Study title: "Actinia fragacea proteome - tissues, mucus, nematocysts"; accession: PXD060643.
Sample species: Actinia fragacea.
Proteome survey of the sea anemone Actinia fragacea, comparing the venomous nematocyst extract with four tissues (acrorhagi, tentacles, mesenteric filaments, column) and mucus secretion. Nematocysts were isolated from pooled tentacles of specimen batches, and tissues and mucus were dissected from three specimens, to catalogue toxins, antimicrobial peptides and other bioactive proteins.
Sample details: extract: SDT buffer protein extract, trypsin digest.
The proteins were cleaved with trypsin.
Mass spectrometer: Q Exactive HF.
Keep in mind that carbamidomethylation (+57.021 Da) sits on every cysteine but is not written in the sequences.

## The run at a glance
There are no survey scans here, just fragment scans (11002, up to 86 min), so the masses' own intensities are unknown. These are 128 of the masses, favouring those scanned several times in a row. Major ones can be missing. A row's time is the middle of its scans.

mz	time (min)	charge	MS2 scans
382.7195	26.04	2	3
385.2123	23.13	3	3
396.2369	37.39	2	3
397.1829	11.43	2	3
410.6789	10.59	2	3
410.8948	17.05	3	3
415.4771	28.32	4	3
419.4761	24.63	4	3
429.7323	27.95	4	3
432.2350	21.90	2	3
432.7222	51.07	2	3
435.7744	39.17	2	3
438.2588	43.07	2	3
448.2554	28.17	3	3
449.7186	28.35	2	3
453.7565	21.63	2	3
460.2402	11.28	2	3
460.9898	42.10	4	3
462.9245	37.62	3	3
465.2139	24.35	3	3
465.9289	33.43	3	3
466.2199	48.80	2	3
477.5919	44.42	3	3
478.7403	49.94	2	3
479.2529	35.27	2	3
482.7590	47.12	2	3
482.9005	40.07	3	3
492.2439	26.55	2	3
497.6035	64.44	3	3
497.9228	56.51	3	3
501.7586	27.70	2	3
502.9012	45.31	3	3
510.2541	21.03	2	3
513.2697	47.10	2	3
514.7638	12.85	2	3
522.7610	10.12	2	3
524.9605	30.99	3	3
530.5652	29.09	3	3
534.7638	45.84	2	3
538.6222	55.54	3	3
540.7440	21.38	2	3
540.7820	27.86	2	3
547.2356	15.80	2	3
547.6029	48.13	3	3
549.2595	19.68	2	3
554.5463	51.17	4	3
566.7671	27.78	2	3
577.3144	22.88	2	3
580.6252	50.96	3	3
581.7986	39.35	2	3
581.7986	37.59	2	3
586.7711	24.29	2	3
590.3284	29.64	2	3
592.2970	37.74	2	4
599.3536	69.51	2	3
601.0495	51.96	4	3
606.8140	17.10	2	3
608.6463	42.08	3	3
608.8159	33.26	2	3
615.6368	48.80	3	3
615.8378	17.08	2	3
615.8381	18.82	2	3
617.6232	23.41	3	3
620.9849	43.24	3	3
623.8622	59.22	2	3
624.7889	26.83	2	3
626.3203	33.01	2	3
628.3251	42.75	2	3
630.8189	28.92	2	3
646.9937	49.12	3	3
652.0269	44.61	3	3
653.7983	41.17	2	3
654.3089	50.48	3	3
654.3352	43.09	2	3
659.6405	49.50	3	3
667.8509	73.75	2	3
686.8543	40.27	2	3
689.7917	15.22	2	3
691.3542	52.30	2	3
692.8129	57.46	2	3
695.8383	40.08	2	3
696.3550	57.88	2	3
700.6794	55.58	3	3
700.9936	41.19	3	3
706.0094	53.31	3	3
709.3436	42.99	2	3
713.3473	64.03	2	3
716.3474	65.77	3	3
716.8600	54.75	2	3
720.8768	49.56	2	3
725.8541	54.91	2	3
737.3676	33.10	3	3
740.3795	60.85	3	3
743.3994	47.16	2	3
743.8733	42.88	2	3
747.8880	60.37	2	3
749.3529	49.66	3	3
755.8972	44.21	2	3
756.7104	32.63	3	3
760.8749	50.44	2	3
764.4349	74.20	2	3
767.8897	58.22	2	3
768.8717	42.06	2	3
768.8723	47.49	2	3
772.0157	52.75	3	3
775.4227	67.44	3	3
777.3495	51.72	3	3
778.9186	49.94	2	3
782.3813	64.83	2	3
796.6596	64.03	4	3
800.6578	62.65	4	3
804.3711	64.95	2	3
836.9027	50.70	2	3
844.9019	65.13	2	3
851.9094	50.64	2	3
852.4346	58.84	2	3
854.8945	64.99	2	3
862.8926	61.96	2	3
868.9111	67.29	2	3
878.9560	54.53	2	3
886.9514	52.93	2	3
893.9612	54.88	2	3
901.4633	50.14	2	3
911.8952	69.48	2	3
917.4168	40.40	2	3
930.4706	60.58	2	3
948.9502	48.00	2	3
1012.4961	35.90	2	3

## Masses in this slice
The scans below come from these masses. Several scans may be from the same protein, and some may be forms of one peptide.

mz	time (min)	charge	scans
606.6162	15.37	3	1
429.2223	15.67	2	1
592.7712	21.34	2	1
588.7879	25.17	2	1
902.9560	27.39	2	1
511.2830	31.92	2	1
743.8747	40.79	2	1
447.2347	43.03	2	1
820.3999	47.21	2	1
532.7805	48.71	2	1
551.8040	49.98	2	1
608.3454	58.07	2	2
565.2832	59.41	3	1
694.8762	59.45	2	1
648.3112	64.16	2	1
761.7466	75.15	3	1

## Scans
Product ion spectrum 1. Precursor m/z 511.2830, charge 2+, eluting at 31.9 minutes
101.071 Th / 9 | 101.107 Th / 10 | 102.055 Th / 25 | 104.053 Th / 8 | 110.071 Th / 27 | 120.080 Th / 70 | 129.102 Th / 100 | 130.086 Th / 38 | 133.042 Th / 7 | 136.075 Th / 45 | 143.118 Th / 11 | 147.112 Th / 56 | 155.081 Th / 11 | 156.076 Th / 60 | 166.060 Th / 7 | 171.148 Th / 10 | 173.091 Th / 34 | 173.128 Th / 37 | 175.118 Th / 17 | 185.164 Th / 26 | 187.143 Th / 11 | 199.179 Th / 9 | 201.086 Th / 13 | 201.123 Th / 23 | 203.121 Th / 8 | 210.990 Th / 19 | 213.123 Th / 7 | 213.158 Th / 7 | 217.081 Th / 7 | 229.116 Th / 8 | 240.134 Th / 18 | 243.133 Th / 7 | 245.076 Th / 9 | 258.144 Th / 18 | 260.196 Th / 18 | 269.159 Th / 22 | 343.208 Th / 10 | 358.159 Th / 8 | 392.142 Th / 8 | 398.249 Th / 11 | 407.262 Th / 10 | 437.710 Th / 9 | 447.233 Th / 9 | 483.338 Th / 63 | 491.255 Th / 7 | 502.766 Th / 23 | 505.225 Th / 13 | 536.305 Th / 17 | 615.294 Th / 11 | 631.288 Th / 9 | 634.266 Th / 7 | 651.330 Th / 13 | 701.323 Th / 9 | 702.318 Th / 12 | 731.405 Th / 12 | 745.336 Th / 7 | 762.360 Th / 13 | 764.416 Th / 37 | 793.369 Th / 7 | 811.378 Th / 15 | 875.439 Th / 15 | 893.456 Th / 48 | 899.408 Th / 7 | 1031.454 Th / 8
Assignment: KELDEFLK [very strong, 99%]
Explained peaks: 101.107: a1, 102.055: Imm-E, 120.080: Imm-F, 129.102: y1-H2O, 130.086: y1-NH3, 147.112: y1, 240.134: b2-H2O, 258.144: b2, 260.196: y2, 358.159: internal-ELD, 392.142: internal-DEF, 407.262: y3, 447.233: y7++, 502.766: p-NH3++, 505.225: internal-LDEF, 536.305: y4, 615.294: b5, 651.330: y5, 745.336: b6-NH3, 762.360: b6, 764.416: y6, 875.439: b7, 893.456: y7

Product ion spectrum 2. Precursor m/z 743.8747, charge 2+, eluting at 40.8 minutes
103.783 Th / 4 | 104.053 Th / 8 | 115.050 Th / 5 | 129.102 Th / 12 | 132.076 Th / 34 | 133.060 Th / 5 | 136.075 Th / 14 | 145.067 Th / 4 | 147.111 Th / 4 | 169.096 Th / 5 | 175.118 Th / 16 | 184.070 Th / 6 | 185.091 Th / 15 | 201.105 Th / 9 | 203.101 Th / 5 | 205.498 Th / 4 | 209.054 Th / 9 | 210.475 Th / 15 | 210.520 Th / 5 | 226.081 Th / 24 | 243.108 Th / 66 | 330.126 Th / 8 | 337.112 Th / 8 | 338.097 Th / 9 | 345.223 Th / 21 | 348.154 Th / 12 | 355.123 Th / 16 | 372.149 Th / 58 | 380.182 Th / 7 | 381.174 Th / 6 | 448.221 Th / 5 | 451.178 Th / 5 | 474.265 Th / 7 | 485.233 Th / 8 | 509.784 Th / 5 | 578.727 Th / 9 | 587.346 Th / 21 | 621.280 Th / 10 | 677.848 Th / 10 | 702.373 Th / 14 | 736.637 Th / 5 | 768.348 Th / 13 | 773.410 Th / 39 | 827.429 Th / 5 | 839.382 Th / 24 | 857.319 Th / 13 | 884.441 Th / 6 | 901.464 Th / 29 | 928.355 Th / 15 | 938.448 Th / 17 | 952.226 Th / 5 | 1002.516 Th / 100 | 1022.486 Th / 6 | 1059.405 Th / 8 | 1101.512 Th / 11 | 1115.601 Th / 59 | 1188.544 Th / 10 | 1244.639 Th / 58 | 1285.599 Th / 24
Assignment: NQEITQADLEGIR [strong, 90%]
Explained peaks: 175.118: y1, 226.081: b2-NH3, 243.108: b2, 345.223: y3, 355.123: b3-NH3, 372.149: b3, 474.265: y4, 485.233: b4, 587.346: y5, 677.848: y12-H2O++, 702.373: y6, 768.348: b7-NH3, 773.410: y7, 884.441: y8-NH3, 901.464: y8, 1002.516: y9, 1115.601: y10, 1244.639: y11

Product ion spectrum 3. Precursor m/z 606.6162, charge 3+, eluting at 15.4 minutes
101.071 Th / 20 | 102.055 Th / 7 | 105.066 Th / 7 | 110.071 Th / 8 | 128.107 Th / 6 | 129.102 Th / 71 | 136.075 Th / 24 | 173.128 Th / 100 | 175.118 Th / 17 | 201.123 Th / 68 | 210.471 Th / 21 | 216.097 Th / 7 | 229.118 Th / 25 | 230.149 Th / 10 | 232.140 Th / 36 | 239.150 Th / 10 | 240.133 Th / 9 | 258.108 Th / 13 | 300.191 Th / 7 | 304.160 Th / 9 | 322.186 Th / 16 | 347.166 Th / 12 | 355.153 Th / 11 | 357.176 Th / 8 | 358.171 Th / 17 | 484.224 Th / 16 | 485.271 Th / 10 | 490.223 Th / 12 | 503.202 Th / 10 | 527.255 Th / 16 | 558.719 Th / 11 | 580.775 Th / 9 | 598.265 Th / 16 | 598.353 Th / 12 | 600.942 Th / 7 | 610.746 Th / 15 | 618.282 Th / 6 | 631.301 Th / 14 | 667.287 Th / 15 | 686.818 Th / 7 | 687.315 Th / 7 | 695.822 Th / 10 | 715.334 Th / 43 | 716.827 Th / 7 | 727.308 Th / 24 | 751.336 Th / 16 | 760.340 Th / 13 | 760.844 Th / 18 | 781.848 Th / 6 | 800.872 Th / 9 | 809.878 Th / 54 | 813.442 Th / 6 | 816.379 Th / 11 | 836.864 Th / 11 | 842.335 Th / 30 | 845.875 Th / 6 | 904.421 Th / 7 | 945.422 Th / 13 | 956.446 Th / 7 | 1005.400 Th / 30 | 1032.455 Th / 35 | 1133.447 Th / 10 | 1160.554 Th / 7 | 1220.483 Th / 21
Assignment: KQEVLSQYDENHDGR [very strong, 99%]
Explained peaks: 101.071: Imm-Q, 102.055: Imm-E, 110.071: Imm-H, 136.075: Imm-Y, 175.118: y1, 232.140: y2, 239.150: b2-H2O, 240.133: b2-NH3, 300.191: internal-VLS, 347.166: y3, 355.153: y6-H2O++, 357.176: internal-QEV, 484.224: y4, 485.271: b4, 503.202: y8++, 558.719: y9-NH3++, 598.265: y5, 598.353: b5, 600.942: p-NH3+++, 610.746: y10++, 667.287: y11++, 716.827: y12++, 727.308: y6, 813.442: b7, 836.864: y14-NH3++, 842.335: y7, 1005.400: y8, 1133.447: y9, 1220.483: y10

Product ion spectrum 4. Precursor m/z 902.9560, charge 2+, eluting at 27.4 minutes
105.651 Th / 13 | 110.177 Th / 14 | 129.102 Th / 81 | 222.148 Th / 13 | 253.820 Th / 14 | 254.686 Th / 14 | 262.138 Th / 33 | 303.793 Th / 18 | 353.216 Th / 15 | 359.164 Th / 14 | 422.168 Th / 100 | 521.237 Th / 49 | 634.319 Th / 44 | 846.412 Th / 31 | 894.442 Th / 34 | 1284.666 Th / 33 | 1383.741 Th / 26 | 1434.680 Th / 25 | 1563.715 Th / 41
Assignment: QASNM[Oxidation]IRSAPVLVCDK [strong, 90%]
Explained peaks: 129.102: y1-H2O, 262.138: y2, 422.168: y3, 521.237: y4, 634.319: y5, 894.442: p-NH3++, 1284.666: b12, 1383.741: b13

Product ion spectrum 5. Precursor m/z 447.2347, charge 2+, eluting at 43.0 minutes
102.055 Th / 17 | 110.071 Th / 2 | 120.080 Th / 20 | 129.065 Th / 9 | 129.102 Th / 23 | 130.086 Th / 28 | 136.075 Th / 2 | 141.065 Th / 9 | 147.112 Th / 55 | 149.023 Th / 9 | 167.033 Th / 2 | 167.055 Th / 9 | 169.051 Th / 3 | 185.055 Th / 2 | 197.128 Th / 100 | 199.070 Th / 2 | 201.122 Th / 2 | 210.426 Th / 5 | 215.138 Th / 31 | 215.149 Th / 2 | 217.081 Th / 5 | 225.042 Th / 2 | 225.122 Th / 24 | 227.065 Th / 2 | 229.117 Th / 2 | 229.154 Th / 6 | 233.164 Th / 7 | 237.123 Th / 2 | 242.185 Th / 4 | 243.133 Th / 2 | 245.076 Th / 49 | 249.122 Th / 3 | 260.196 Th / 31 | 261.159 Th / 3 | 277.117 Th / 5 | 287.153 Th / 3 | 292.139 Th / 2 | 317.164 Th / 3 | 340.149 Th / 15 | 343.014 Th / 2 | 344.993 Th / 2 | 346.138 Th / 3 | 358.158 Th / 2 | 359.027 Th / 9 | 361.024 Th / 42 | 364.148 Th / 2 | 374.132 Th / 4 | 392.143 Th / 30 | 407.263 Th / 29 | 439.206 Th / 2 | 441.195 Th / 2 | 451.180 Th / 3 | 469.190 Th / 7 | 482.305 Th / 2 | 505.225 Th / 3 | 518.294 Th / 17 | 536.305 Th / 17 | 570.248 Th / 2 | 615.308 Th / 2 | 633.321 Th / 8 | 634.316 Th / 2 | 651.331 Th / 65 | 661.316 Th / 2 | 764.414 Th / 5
Compared with scan 1, this peptide measures about 128.10 Da lighter. Recurring here: scan 1's y1, y2, y3, y4, y5 and y6.
Assignment: ELDEFLK [very strong, 99%]
Explained peaks: 102.055: a1, 120.080: Imm-F, 129.102: y1-H2O, 130.086: y1-NH3, 147.112: y1, 201.122: internal-LD-CO, 215.138: a2, 217.081: internal-DE-CO, 225.122: b2-H2O, 227.065: internal-DE-H2O, 229.117: internal-LD, 233.164: internal-FL-CO, 242.185: y2-H2O, 243.133: b2, 245.076: internal-DE, 249.122: internal-EF-CO, 260.196: y2, 261.159: internal-FL, 277.117: internal-EF, 317.164: y5-H2O++, 340.149: b3-H2O, 358.158: b3, 374.132: internal-DEF-H2O, 392.143: internal-DEF, 407.263: y3, 469.190: b4-H2O, 505.225: internal-LDEF, 518.294: y4-H2O, 536.305: y4, 633.321: y5-H2O, 651.331: y5, 764.414: y6

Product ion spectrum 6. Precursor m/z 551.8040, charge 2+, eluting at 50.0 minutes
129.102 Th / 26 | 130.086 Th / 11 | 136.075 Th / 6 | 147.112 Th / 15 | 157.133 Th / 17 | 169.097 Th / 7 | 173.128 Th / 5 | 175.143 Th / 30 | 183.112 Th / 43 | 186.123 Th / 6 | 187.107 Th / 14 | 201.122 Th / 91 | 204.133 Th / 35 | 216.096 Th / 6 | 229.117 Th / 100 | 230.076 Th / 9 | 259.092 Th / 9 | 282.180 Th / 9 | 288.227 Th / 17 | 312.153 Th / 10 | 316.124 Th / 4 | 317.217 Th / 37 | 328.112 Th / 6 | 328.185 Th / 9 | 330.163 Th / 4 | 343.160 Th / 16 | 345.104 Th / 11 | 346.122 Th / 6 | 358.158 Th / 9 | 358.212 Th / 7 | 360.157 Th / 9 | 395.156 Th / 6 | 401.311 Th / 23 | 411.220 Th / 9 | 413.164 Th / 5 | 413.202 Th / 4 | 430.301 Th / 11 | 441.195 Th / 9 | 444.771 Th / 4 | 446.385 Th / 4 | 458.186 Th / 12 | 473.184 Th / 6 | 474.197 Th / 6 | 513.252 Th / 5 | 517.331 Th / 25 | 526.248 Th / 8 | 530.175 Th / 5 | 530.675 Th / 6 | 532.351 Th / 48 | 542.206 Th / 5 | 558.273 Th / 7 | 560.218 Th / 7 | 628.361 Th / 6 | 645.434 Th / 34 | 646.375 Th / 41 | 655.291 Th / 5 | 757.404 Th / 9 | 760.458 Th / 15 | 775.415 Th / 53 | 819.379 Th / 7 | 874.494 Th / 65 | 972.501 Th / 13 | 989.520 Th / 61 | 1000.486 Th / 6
Assignment: LDVEESLLGK [very strong, 99%]
Explained peaks: 129.102: y1-H2O, 130.086: y1-NH3, 147.112: y1, 186.123: y2-H2O, 187.107: y2-NH3, 201.122: a2, 204.133: y2, 229.117: b2, 259.092: internal-EE, 312.153: internal-ESL-H2O, 317.217: y3, 328.112: internal-EES-H2O, 328.185: b3, 330.163: internal-ESL, 346.122: internal-EES, 358.158: internal-VEE, 430.301: y4, 473.184: internal-DVEE, 517.331: y5, 628.361: y6-H2O, 646.375: y6, 655.291: b6-H2O, 757.404: y7-H2O, 775.415: y7, 874.494: y8, 989.520: y9

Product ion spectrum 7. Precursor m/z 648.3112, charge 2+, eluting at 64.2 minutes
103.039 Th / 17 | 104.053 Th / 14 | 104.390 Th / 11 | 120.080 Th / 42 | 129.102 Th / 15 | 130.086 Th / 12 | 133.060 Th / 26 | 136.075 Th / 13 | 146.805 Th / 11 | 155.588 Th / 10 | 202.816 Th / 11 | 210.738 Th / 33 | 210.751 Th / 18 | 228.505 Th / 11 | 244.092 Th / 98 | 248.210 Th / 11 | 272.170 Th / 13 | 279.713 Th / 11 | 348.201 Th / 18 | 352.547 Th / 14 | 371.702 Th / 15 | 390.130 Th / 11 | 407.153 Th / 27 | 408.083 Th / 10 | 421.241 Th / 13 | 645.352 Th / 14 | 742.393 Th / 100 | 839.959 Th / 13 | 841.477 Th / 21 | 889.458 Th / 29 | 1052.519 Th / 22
Assignment: DQYFPGLNWR [strong, 90%]
Explained peaks: 120.080: Imm-F, 136.075: Imm-Y, 244.092: b2, 371.702: y6++, 390.130: b3-NH3, 407.153: b3, 645.352: y5, 742.393: y6, 889.458: y7, 1052.519: y8

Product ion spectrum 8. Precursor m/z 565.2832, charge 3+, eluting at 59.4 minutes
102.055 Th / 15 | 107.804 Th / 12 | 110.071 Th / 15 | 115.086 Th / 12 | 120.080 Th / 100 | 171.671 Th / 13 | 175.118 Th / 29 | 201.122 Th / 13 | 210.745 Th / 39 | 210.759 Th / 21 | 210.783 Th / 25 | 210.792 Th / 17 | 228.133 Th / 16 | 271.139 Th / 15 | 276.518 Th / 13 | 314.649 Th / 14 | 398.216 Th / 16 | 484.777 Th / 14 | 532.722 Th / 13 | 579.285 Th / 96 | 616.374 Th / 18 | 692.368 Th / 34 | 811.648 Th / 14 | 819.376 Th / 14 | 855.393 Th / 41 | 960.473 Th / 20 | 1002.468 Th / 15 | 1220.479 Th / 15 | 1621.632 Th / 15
Assignment: FIHVEDNFIEQFR [strong, 90%]
Explained peaks: 102.055: Imm-E, 110.071: Imm-H, 120.080: Imm-F, 175.118: y1, 398.216: b3, 579.285: y4, 692.368: y5, 855.393: b7, 1002.468: b8

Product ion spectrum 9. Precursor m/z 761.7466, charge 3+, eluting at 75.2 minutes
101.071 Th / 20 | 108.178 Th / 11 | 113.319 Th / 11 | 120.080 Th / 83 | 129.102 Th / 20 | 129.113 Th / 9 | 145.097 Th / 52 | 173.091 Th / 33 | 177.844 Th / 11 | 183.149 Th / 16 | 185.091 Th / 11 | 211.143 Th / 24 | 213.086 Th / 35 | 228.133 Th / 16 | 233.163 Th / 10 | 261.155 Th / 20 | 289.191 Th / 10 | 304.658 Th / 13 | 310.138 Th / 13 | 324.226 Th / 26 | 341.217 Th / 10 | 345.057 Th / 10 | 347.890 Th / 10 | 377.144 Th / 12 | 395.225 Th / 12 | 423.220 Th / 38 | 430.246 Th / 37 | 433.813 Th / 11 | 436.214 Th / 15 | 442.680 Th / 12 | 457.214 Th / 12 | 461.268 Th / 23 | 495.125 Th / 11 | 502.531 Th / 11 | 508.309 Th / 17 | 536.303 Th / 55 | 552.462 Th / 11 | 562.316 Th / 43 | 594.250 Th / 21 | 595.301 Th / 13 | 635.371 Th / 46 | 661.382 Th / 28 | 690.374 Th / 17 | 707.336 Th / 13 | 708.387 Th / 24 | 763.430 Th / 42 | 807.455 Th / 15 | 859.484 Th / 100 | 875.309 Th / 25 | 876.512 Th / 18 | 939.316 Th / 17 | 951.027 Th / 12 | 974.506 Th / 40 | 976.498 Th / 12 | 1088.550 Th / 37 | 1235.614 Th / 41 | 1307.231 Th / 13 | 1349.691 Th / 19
Assignment: TAPDPLLVQLFNDPTVTSLNK [very strong, 99%]
Explained peaks: 101.071: Imm-Q, 120.080: Imm-F, 129.102: y1-H2O, 145.097: a2, 173.091: b2, 183.149: internal-PL-CO, 185.091: internal-PD-CO, 211.143: internal-PL, 213.086: internal-PD, 228.133: internal-VQ, 261.155: y2, 310.138: internal-PDP, 324.226: internal-PLL, 341.217: internal-LVQ, 377.144: internal-FND, 423.220: internal-PDPL, 430.246: y8++, 461.268: y4, 536.303: internal-PDPLL, 562.316: y5, 595.301: b6, 635.371: internal-PDPLLV, 661.382: y6, 690.374: b7-H2O, 708.387: b7, 807.455: b8, 859.484: y8, 974.506: y9, 1088.550: y10, 1235.614: y11

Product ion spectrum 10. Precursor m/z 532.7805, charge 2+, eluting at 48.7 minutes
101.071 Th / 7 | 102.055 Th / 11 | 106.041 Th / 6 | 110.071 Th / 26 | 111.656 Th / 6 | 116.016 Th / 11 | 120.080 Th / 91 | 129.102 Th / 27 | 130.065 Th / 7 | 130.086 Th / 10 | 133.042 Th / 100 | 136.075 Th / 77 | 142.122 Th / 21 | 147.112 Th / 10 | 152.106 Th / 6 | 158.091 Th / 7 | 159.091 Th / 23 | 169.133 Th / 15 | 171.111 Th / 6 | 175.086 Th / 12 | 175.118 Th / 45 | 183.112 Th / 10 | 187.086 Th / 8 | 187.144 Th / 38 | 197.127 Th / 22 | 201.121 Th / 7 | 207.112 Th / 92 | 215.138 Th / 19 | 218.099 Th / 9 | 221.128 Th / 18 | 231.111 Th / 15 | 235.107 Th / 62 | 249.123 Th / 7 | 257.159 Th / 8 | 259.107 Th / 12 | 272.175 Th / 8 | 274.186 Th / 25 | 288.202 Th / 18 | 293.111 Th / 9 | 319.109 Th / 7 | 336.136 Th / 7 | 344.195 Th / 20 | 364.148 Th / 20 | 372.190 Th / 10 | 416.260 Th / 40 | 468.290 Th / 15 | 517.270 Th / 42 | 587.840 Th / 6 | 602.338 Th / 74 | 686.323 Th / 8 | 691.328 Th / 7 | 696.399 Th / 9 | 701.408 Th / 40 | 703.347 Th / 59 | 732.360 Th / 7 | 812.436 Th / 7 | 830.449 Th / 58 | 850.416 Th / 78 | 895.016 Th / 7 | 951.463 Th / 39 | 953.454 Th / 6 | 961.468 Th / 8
Assignment: ITFWNEVR [very strong, 99%]
Explained peaks: 102.055: Imm-E, 120.080: Imm-F, 158.091: y1-NH3, 159.091: Imm-W, 175.118: y1, 187.144: a2, 197.127: b2-H2O, 215.138: b2, 257.159: y2-NH3, 274.186: y2, 344.195: b3-H2O, 517.270: y4, 686.323: y5-NH3, 703.347: y5, 850.416: y6, 951.463: y7

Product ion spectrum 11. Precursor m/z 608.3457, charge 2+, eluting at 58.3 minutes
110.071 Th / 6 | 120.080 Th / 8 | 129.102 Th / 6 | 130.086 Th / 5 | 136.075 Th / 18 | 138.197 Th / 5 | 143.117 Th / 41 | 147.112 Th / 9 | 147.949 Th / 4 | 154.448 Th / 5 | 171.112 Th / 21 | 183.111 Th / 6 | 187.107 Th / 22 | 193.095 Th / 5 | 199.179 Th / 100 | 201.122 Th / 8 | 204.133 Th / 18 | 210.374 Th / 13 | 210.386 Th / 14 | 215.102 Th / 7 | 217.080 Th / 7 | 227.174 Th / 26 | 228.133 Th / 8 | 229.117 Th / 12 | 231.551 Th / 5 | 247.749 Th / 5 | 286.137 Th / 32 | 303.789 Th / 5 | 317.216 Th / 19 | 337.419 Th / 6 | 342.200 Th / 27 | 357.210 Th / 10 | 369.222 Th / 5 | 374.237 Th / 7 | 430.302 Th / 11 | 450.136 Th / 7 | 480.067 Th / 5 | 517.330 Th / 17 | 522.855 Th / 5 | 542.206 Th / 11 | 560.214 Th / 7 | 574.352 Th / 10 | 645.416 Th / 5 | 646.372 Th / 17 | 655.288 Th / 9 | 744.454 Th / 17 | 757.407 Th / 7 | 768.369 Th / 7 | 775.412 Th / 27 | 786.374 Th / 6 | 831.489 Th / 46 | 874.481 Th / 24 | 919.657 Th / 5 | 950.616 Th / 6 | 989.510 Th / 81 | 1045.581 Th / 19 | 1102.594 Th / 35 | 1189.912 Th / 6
Compared with scan 6, this peptide measures about 113.08 Da heavier. Shared peaks include scan 6's y2, y3, y4, y5, y6, y7, y8 and y9. Moved by the same mass: scan 6's b2 to 342.200 (b3 here).
Assignment: ILDVEESLLGK [very strong, 99%]
Explained peaks: 129.102: y1-H2O, 130.086: y1-NH3, 143.117: internal-LG-CO, 147.112: y1, 171.112: internal-LG, 183.111: internal-SL-H2O, 187.107: y2-NH3, 199.179: a2, 201.122: internal-SL, 204.133: y2, 215.102: internal-DV, 217.080: internal-ES, 227.174: b2, 229.117: internal-LD, 317.216: y3, 342.200: b3, 430.302: y4, 517.330: y5, 646.372: y6, 757.407: y7-H2O, 768.369: b7-H2O, 775.412: y7, 786.374: b7, 874.481: y8, 989.510: y9, 1102.594: y10

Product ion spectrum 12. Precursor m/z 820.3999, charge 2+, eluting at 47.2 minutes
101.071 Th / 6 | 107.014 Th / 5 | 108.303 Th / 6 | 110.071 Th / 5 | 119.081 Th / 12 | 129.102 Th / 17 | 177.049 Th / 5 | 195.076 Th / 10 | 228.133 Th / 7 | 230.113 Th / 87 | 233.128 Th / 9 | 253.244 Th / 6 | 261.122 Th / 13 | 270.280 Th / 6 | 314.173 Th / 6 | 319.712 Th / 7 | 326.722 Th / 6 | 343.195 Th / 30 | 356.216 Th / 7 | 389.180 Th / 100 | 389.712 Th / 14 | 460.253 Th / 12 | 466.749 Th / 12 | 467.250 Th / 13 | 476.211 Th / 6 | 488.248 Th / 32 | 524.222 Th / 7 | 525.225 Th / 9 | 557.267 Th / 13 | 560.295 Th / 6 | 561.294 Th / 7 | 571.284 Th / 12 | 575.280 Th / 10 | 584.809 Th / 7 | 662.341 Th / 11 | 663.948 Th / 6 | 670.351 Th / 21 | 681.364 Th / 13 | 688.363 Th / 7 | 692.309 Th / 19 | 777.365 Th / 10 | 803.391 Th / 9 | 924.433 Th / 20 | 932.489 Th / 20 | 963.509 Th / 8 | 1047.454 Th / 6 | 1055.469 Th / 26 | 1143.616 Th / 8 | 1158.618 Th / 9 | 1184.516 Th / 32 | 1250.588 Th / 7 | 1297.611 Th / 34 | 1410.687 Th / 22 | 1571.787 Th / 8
Assignment: TQILEMFDTNKDGK [very strong, 99%]
Explained peaks: 101.071: Imm-Q, 129.102: y1-H2O, 230.113: b2, 343.195: b3, 356.216: internal-ILE, 389.180: y7++, 561.294: y5, 662.341: y6, 777.365: y7, 924.433: y8, 1055.469: y9, 1184.516: y10, 1297.611: y11, 1410.687: y12

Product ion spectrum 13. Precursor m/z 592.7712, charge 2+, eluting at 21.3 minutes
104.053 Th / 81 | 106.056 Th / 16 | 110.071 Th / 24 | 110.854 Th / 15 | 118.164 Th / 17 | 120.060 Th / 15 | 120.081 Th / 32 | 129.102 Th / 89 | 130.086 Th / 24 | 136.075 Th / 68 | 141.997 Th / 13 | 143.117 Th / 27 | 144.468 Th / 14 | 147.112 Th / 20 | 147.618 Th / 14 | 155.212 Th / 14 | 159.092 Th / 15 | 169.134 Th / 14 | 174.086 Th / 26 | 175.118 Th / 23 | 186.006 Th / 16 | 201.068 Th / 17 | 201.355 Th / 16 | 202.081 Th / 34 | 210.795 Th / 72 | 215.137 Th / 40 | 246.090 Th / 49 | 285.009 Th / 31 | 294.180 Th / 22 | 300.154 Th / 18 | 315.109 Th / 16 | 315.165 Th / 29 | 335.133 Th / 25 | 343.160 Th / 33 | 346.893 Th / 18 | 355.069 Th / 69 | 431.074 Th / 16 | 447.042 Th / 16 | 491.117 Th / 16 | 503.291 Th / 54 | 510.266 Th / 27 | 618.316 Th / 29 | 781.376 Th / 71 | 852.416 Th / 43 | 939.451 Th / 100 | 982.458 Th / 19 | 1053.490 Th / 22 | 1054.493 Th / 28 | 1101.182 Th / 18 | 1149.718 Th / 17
Assignment: MNSAYDNTIR [very strong, 99%]
Explained peaks: 104.053: Imm-M, 136.075: Imm-Y, 175.118: y1, 246.090: b2, 315.109: b3-H2O, 503.291: y4, 618.316: y5, 781.376: y6, 852.416: y7, 939.451: y8, 1053.490: y9, 1054.493: y9 isotope

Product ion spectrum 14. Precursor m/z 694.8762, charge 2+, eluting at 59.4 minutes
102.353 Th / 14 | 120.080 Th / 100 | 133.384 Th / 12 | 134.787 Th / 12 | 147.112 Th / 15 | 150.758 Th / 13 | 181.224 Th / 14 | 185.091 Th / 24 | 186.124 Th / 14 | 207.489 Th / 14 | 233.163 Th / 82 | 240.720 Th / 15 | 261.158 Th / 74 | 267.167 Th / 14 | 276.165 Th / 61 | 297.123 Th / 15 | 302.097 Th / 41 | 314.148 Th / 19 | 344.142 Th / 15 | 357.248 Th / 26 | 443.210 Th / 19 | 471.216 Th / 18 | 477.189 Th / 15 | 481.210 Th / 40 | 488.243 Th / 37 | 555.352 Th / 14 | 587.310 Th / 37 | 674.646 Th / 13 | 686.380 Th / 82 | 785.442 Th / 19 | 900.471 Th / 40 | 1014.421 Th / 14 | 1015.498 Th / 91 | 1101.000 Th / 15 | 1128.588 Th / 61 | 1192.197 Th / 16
Assignment: IFIDDVVVPDTR [very strong, 99%]
Explained peaks: 120.080: Imm-F, 233.163: a2, 261.158: b2, 276.165: y2, 344.142: internal-IDD, 443.210: internal-IDDV, 471.216: y4-NH3, 488.243: y4, 587.310: y5, 686.380: y6, 785.442: y7, 900.471: y8, 1015.498: y9, 1128.588: y10

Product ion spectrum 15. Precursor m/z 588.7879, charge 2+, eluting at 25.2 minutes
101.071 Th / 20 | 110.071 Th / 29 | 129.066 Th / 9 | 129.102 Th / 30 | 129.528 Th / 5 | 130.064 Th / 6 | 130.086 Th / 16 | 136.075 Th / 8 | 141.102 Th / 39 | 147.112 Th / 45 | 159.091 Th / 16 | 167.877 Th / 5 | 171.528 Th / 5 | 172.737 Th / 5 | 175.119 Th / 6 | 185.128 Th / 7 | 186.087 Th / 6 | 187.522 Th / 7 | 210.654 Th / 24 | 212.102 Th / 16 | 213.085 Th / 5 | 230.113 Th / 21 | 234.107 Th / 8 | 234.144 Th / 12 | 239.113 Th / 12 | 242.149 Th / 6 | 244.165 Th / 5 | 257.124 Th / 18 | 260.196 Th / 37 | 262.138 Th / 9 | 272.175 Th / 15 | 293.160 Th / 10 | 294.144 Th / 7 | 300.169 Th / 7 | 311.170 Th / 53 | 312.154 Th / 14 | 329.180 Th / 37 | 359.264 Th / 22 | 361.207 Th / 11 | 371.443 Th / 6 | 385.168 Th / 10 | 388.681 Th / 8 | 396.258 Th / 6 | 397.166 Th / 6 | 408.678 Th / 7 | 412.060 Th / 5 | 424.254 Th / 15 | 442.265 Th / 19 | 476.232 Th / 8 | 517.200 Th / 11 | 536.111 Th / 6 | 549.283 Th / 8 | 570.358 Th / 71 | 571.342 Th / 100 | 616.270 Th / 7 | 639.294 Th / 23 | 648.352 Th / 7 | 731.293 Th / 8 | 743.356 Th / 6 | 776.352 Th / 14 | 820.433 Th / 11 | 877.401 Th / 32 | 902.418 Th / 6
Assignment: IWTHYDVDK [very strong, 99%]
Explained peaks: 110.071: Imm-H, 129.102: y1-H2O, 130.086: y1-NH3, 136.075: Imm-Y, 147.112: y1, 159.091: Imm-W, 262.138: y2, 272.175: a2, 300.169: b2, 361.207: y3, 388.681: y6++, 476.232: y4, 517.200: internal-THYD, 639.294: y5, 776.352: y6, 877.401: y7
Probably co-isolated: AGQVTAVSLDSK, 2+, precursor 588.32. Ions: 129.066: b2, 234.144: y2, 257.124: b3, 549.283: y5, 648.352: y6, 820.433: y8

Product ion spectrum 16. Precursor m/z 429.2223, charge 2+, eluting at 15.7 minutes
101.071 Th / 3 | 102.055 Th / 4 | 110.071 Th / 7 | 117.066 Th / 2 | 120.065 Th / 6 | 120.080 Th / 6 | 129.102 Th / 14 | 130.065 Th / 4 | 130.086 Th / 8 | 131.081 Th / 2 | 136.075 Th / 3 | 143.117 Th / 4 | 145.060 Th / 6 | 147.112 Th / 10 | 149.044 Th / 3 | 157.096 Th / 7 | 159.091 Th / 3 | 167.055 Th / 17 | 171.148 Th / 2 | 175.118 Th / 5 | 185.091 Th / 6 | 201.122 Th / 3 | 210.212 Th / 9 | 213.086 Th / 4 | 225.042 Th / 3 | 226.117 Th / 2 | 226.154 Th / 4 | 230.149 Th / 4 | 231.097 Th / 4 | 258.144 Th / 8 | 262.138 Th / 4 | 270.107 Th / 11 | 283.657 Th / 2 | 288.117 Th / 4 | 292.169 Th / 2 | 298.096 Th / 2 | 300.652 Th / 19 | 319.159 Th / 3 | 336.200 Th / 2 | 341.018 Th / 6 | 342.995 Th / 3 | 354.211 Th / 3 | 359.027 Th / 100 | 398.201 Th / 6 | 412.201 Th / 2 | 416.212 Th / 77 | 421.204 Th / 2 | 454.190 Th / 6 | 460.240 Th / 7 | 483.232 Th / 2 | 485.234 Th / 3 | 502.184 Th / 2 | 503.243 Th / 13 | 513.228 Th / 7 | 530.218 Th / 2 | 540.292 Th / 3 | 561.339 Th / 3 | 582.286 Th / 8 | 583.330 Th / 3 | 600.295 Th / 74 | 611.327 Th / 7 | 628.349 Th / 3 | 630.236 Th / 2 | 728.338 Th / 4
Assignment: SGIPSPGDK [very strong, 99%]
Explained peaks: 117.066: a2, 129.102: y1-H2O, 130.086: y1-NH3, 145.060: b2, 147.112: y1, 157.096: internal-PS-CO, 185.091: internal-PS, 230.149: a3, 258.144: b3, 262.138: y2, 270.107: internal-PGD, 300.652: y6++, 319.159: y3, 398.201: y4-H2O, 416.212: y4, 454.190: internal-PSPGD, 485.234: y5-H2O, 503.243: y5, 582.286: y6-H2O, 600.295: y6

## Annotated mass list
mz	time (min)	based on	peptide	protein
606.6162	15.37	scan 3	KQEVLSQYDENHDGR	Calbindin-32-like isoform X1 (A0A6P8J2P9)
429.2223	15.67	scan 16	SGIPSPGDK	Uncharacterized protein LOC116301037 (A0A6P8IGJ0)
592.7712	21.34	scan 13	MNSAYDNTIR	Uncharacterized protein LOC116296701 (A0A6P8I7F8)
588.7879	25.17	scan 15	IWTHYDVDK	Calbindin-32-like isoform X1 (A0A6P8J2P9)
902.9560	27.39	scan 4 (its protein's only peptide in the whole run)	QASNM[Oxidation]IRSAPVLVCDK	Ribokinase (A0A6P8IB40) (rests on one peptide)
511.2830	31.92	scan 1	KELDEFLK	Calbindin-32-like isoform X1 (A0A6P8J2P9)
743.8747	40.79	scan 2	NQEITQADLEGIR	Calbindin-32-like isoform X1 (A0A6P8J2P9)
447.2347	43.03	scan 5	ELDEFLK	Calbindin-32-like isoform X1 (A0A6P8J2P9)
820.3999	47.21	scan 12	TQILEMFDTNKDGK	Calbindin-32-like isoform X1 (A0A6P8J2P9)
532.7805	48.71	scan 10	ITFWNEVR	Deleted in malignant brain tumors 1 protein-like (A0A6P8HC91)
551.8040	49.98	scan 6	LDVEESLLGK	Calbindin-32-like isoform X1 (A0A6P8J2P9)
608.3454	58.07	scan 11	ILDVEESLLGK	Calbindin-32-like isoform X1 (A0A6P8J2P9)
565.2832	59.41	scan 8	FIHVEDNFIEQFR	Calbindin-32-like isoform X1 (A0A6P8J2P9)
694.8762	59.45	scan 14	IFIDDVVVPDTR	Titin-like (A0A6P8ISM0)
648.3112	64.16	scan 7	DQYFPGLNWR	Deleted in malignant brain tumors 1 protein-like (A0A6P8HC91)
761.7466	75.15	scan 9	TAPDPLLVQLFNDPTVTSLNK	Uncharacterized protein LOC116301037 (A0A6P8IGJ0)

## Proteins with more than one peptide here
- Scans 1, 2, 3, 5, 6, 8, 11, 12 and 15: 9 peptides of Calbindin-32-like isoform X1 (LOC116306424, A0A6P8J2P9, Actinia tenebrosa). These scans cover residues 34-41, 61-75, 84-94, 110-118, 174-186 and 230-256 of its 269 residues.
- Scans 7 and 10: 2 peptides of Deleted in malignant brain tumors 1 protein-like (LOC116287751, A0A6P8HC91, Actinia tenebrosa). These scans cover residues 994-1003 and 1041-1048 of its 1344 residues.
- Scans 9 and 16: 2 peptides of Uncharacterized protein LOC116301037 (LOC116301037, A0A6P8IGJ0, Actinia tenebrosa). These scans cover residues 31-51 and 488-496 of its 3003 residues.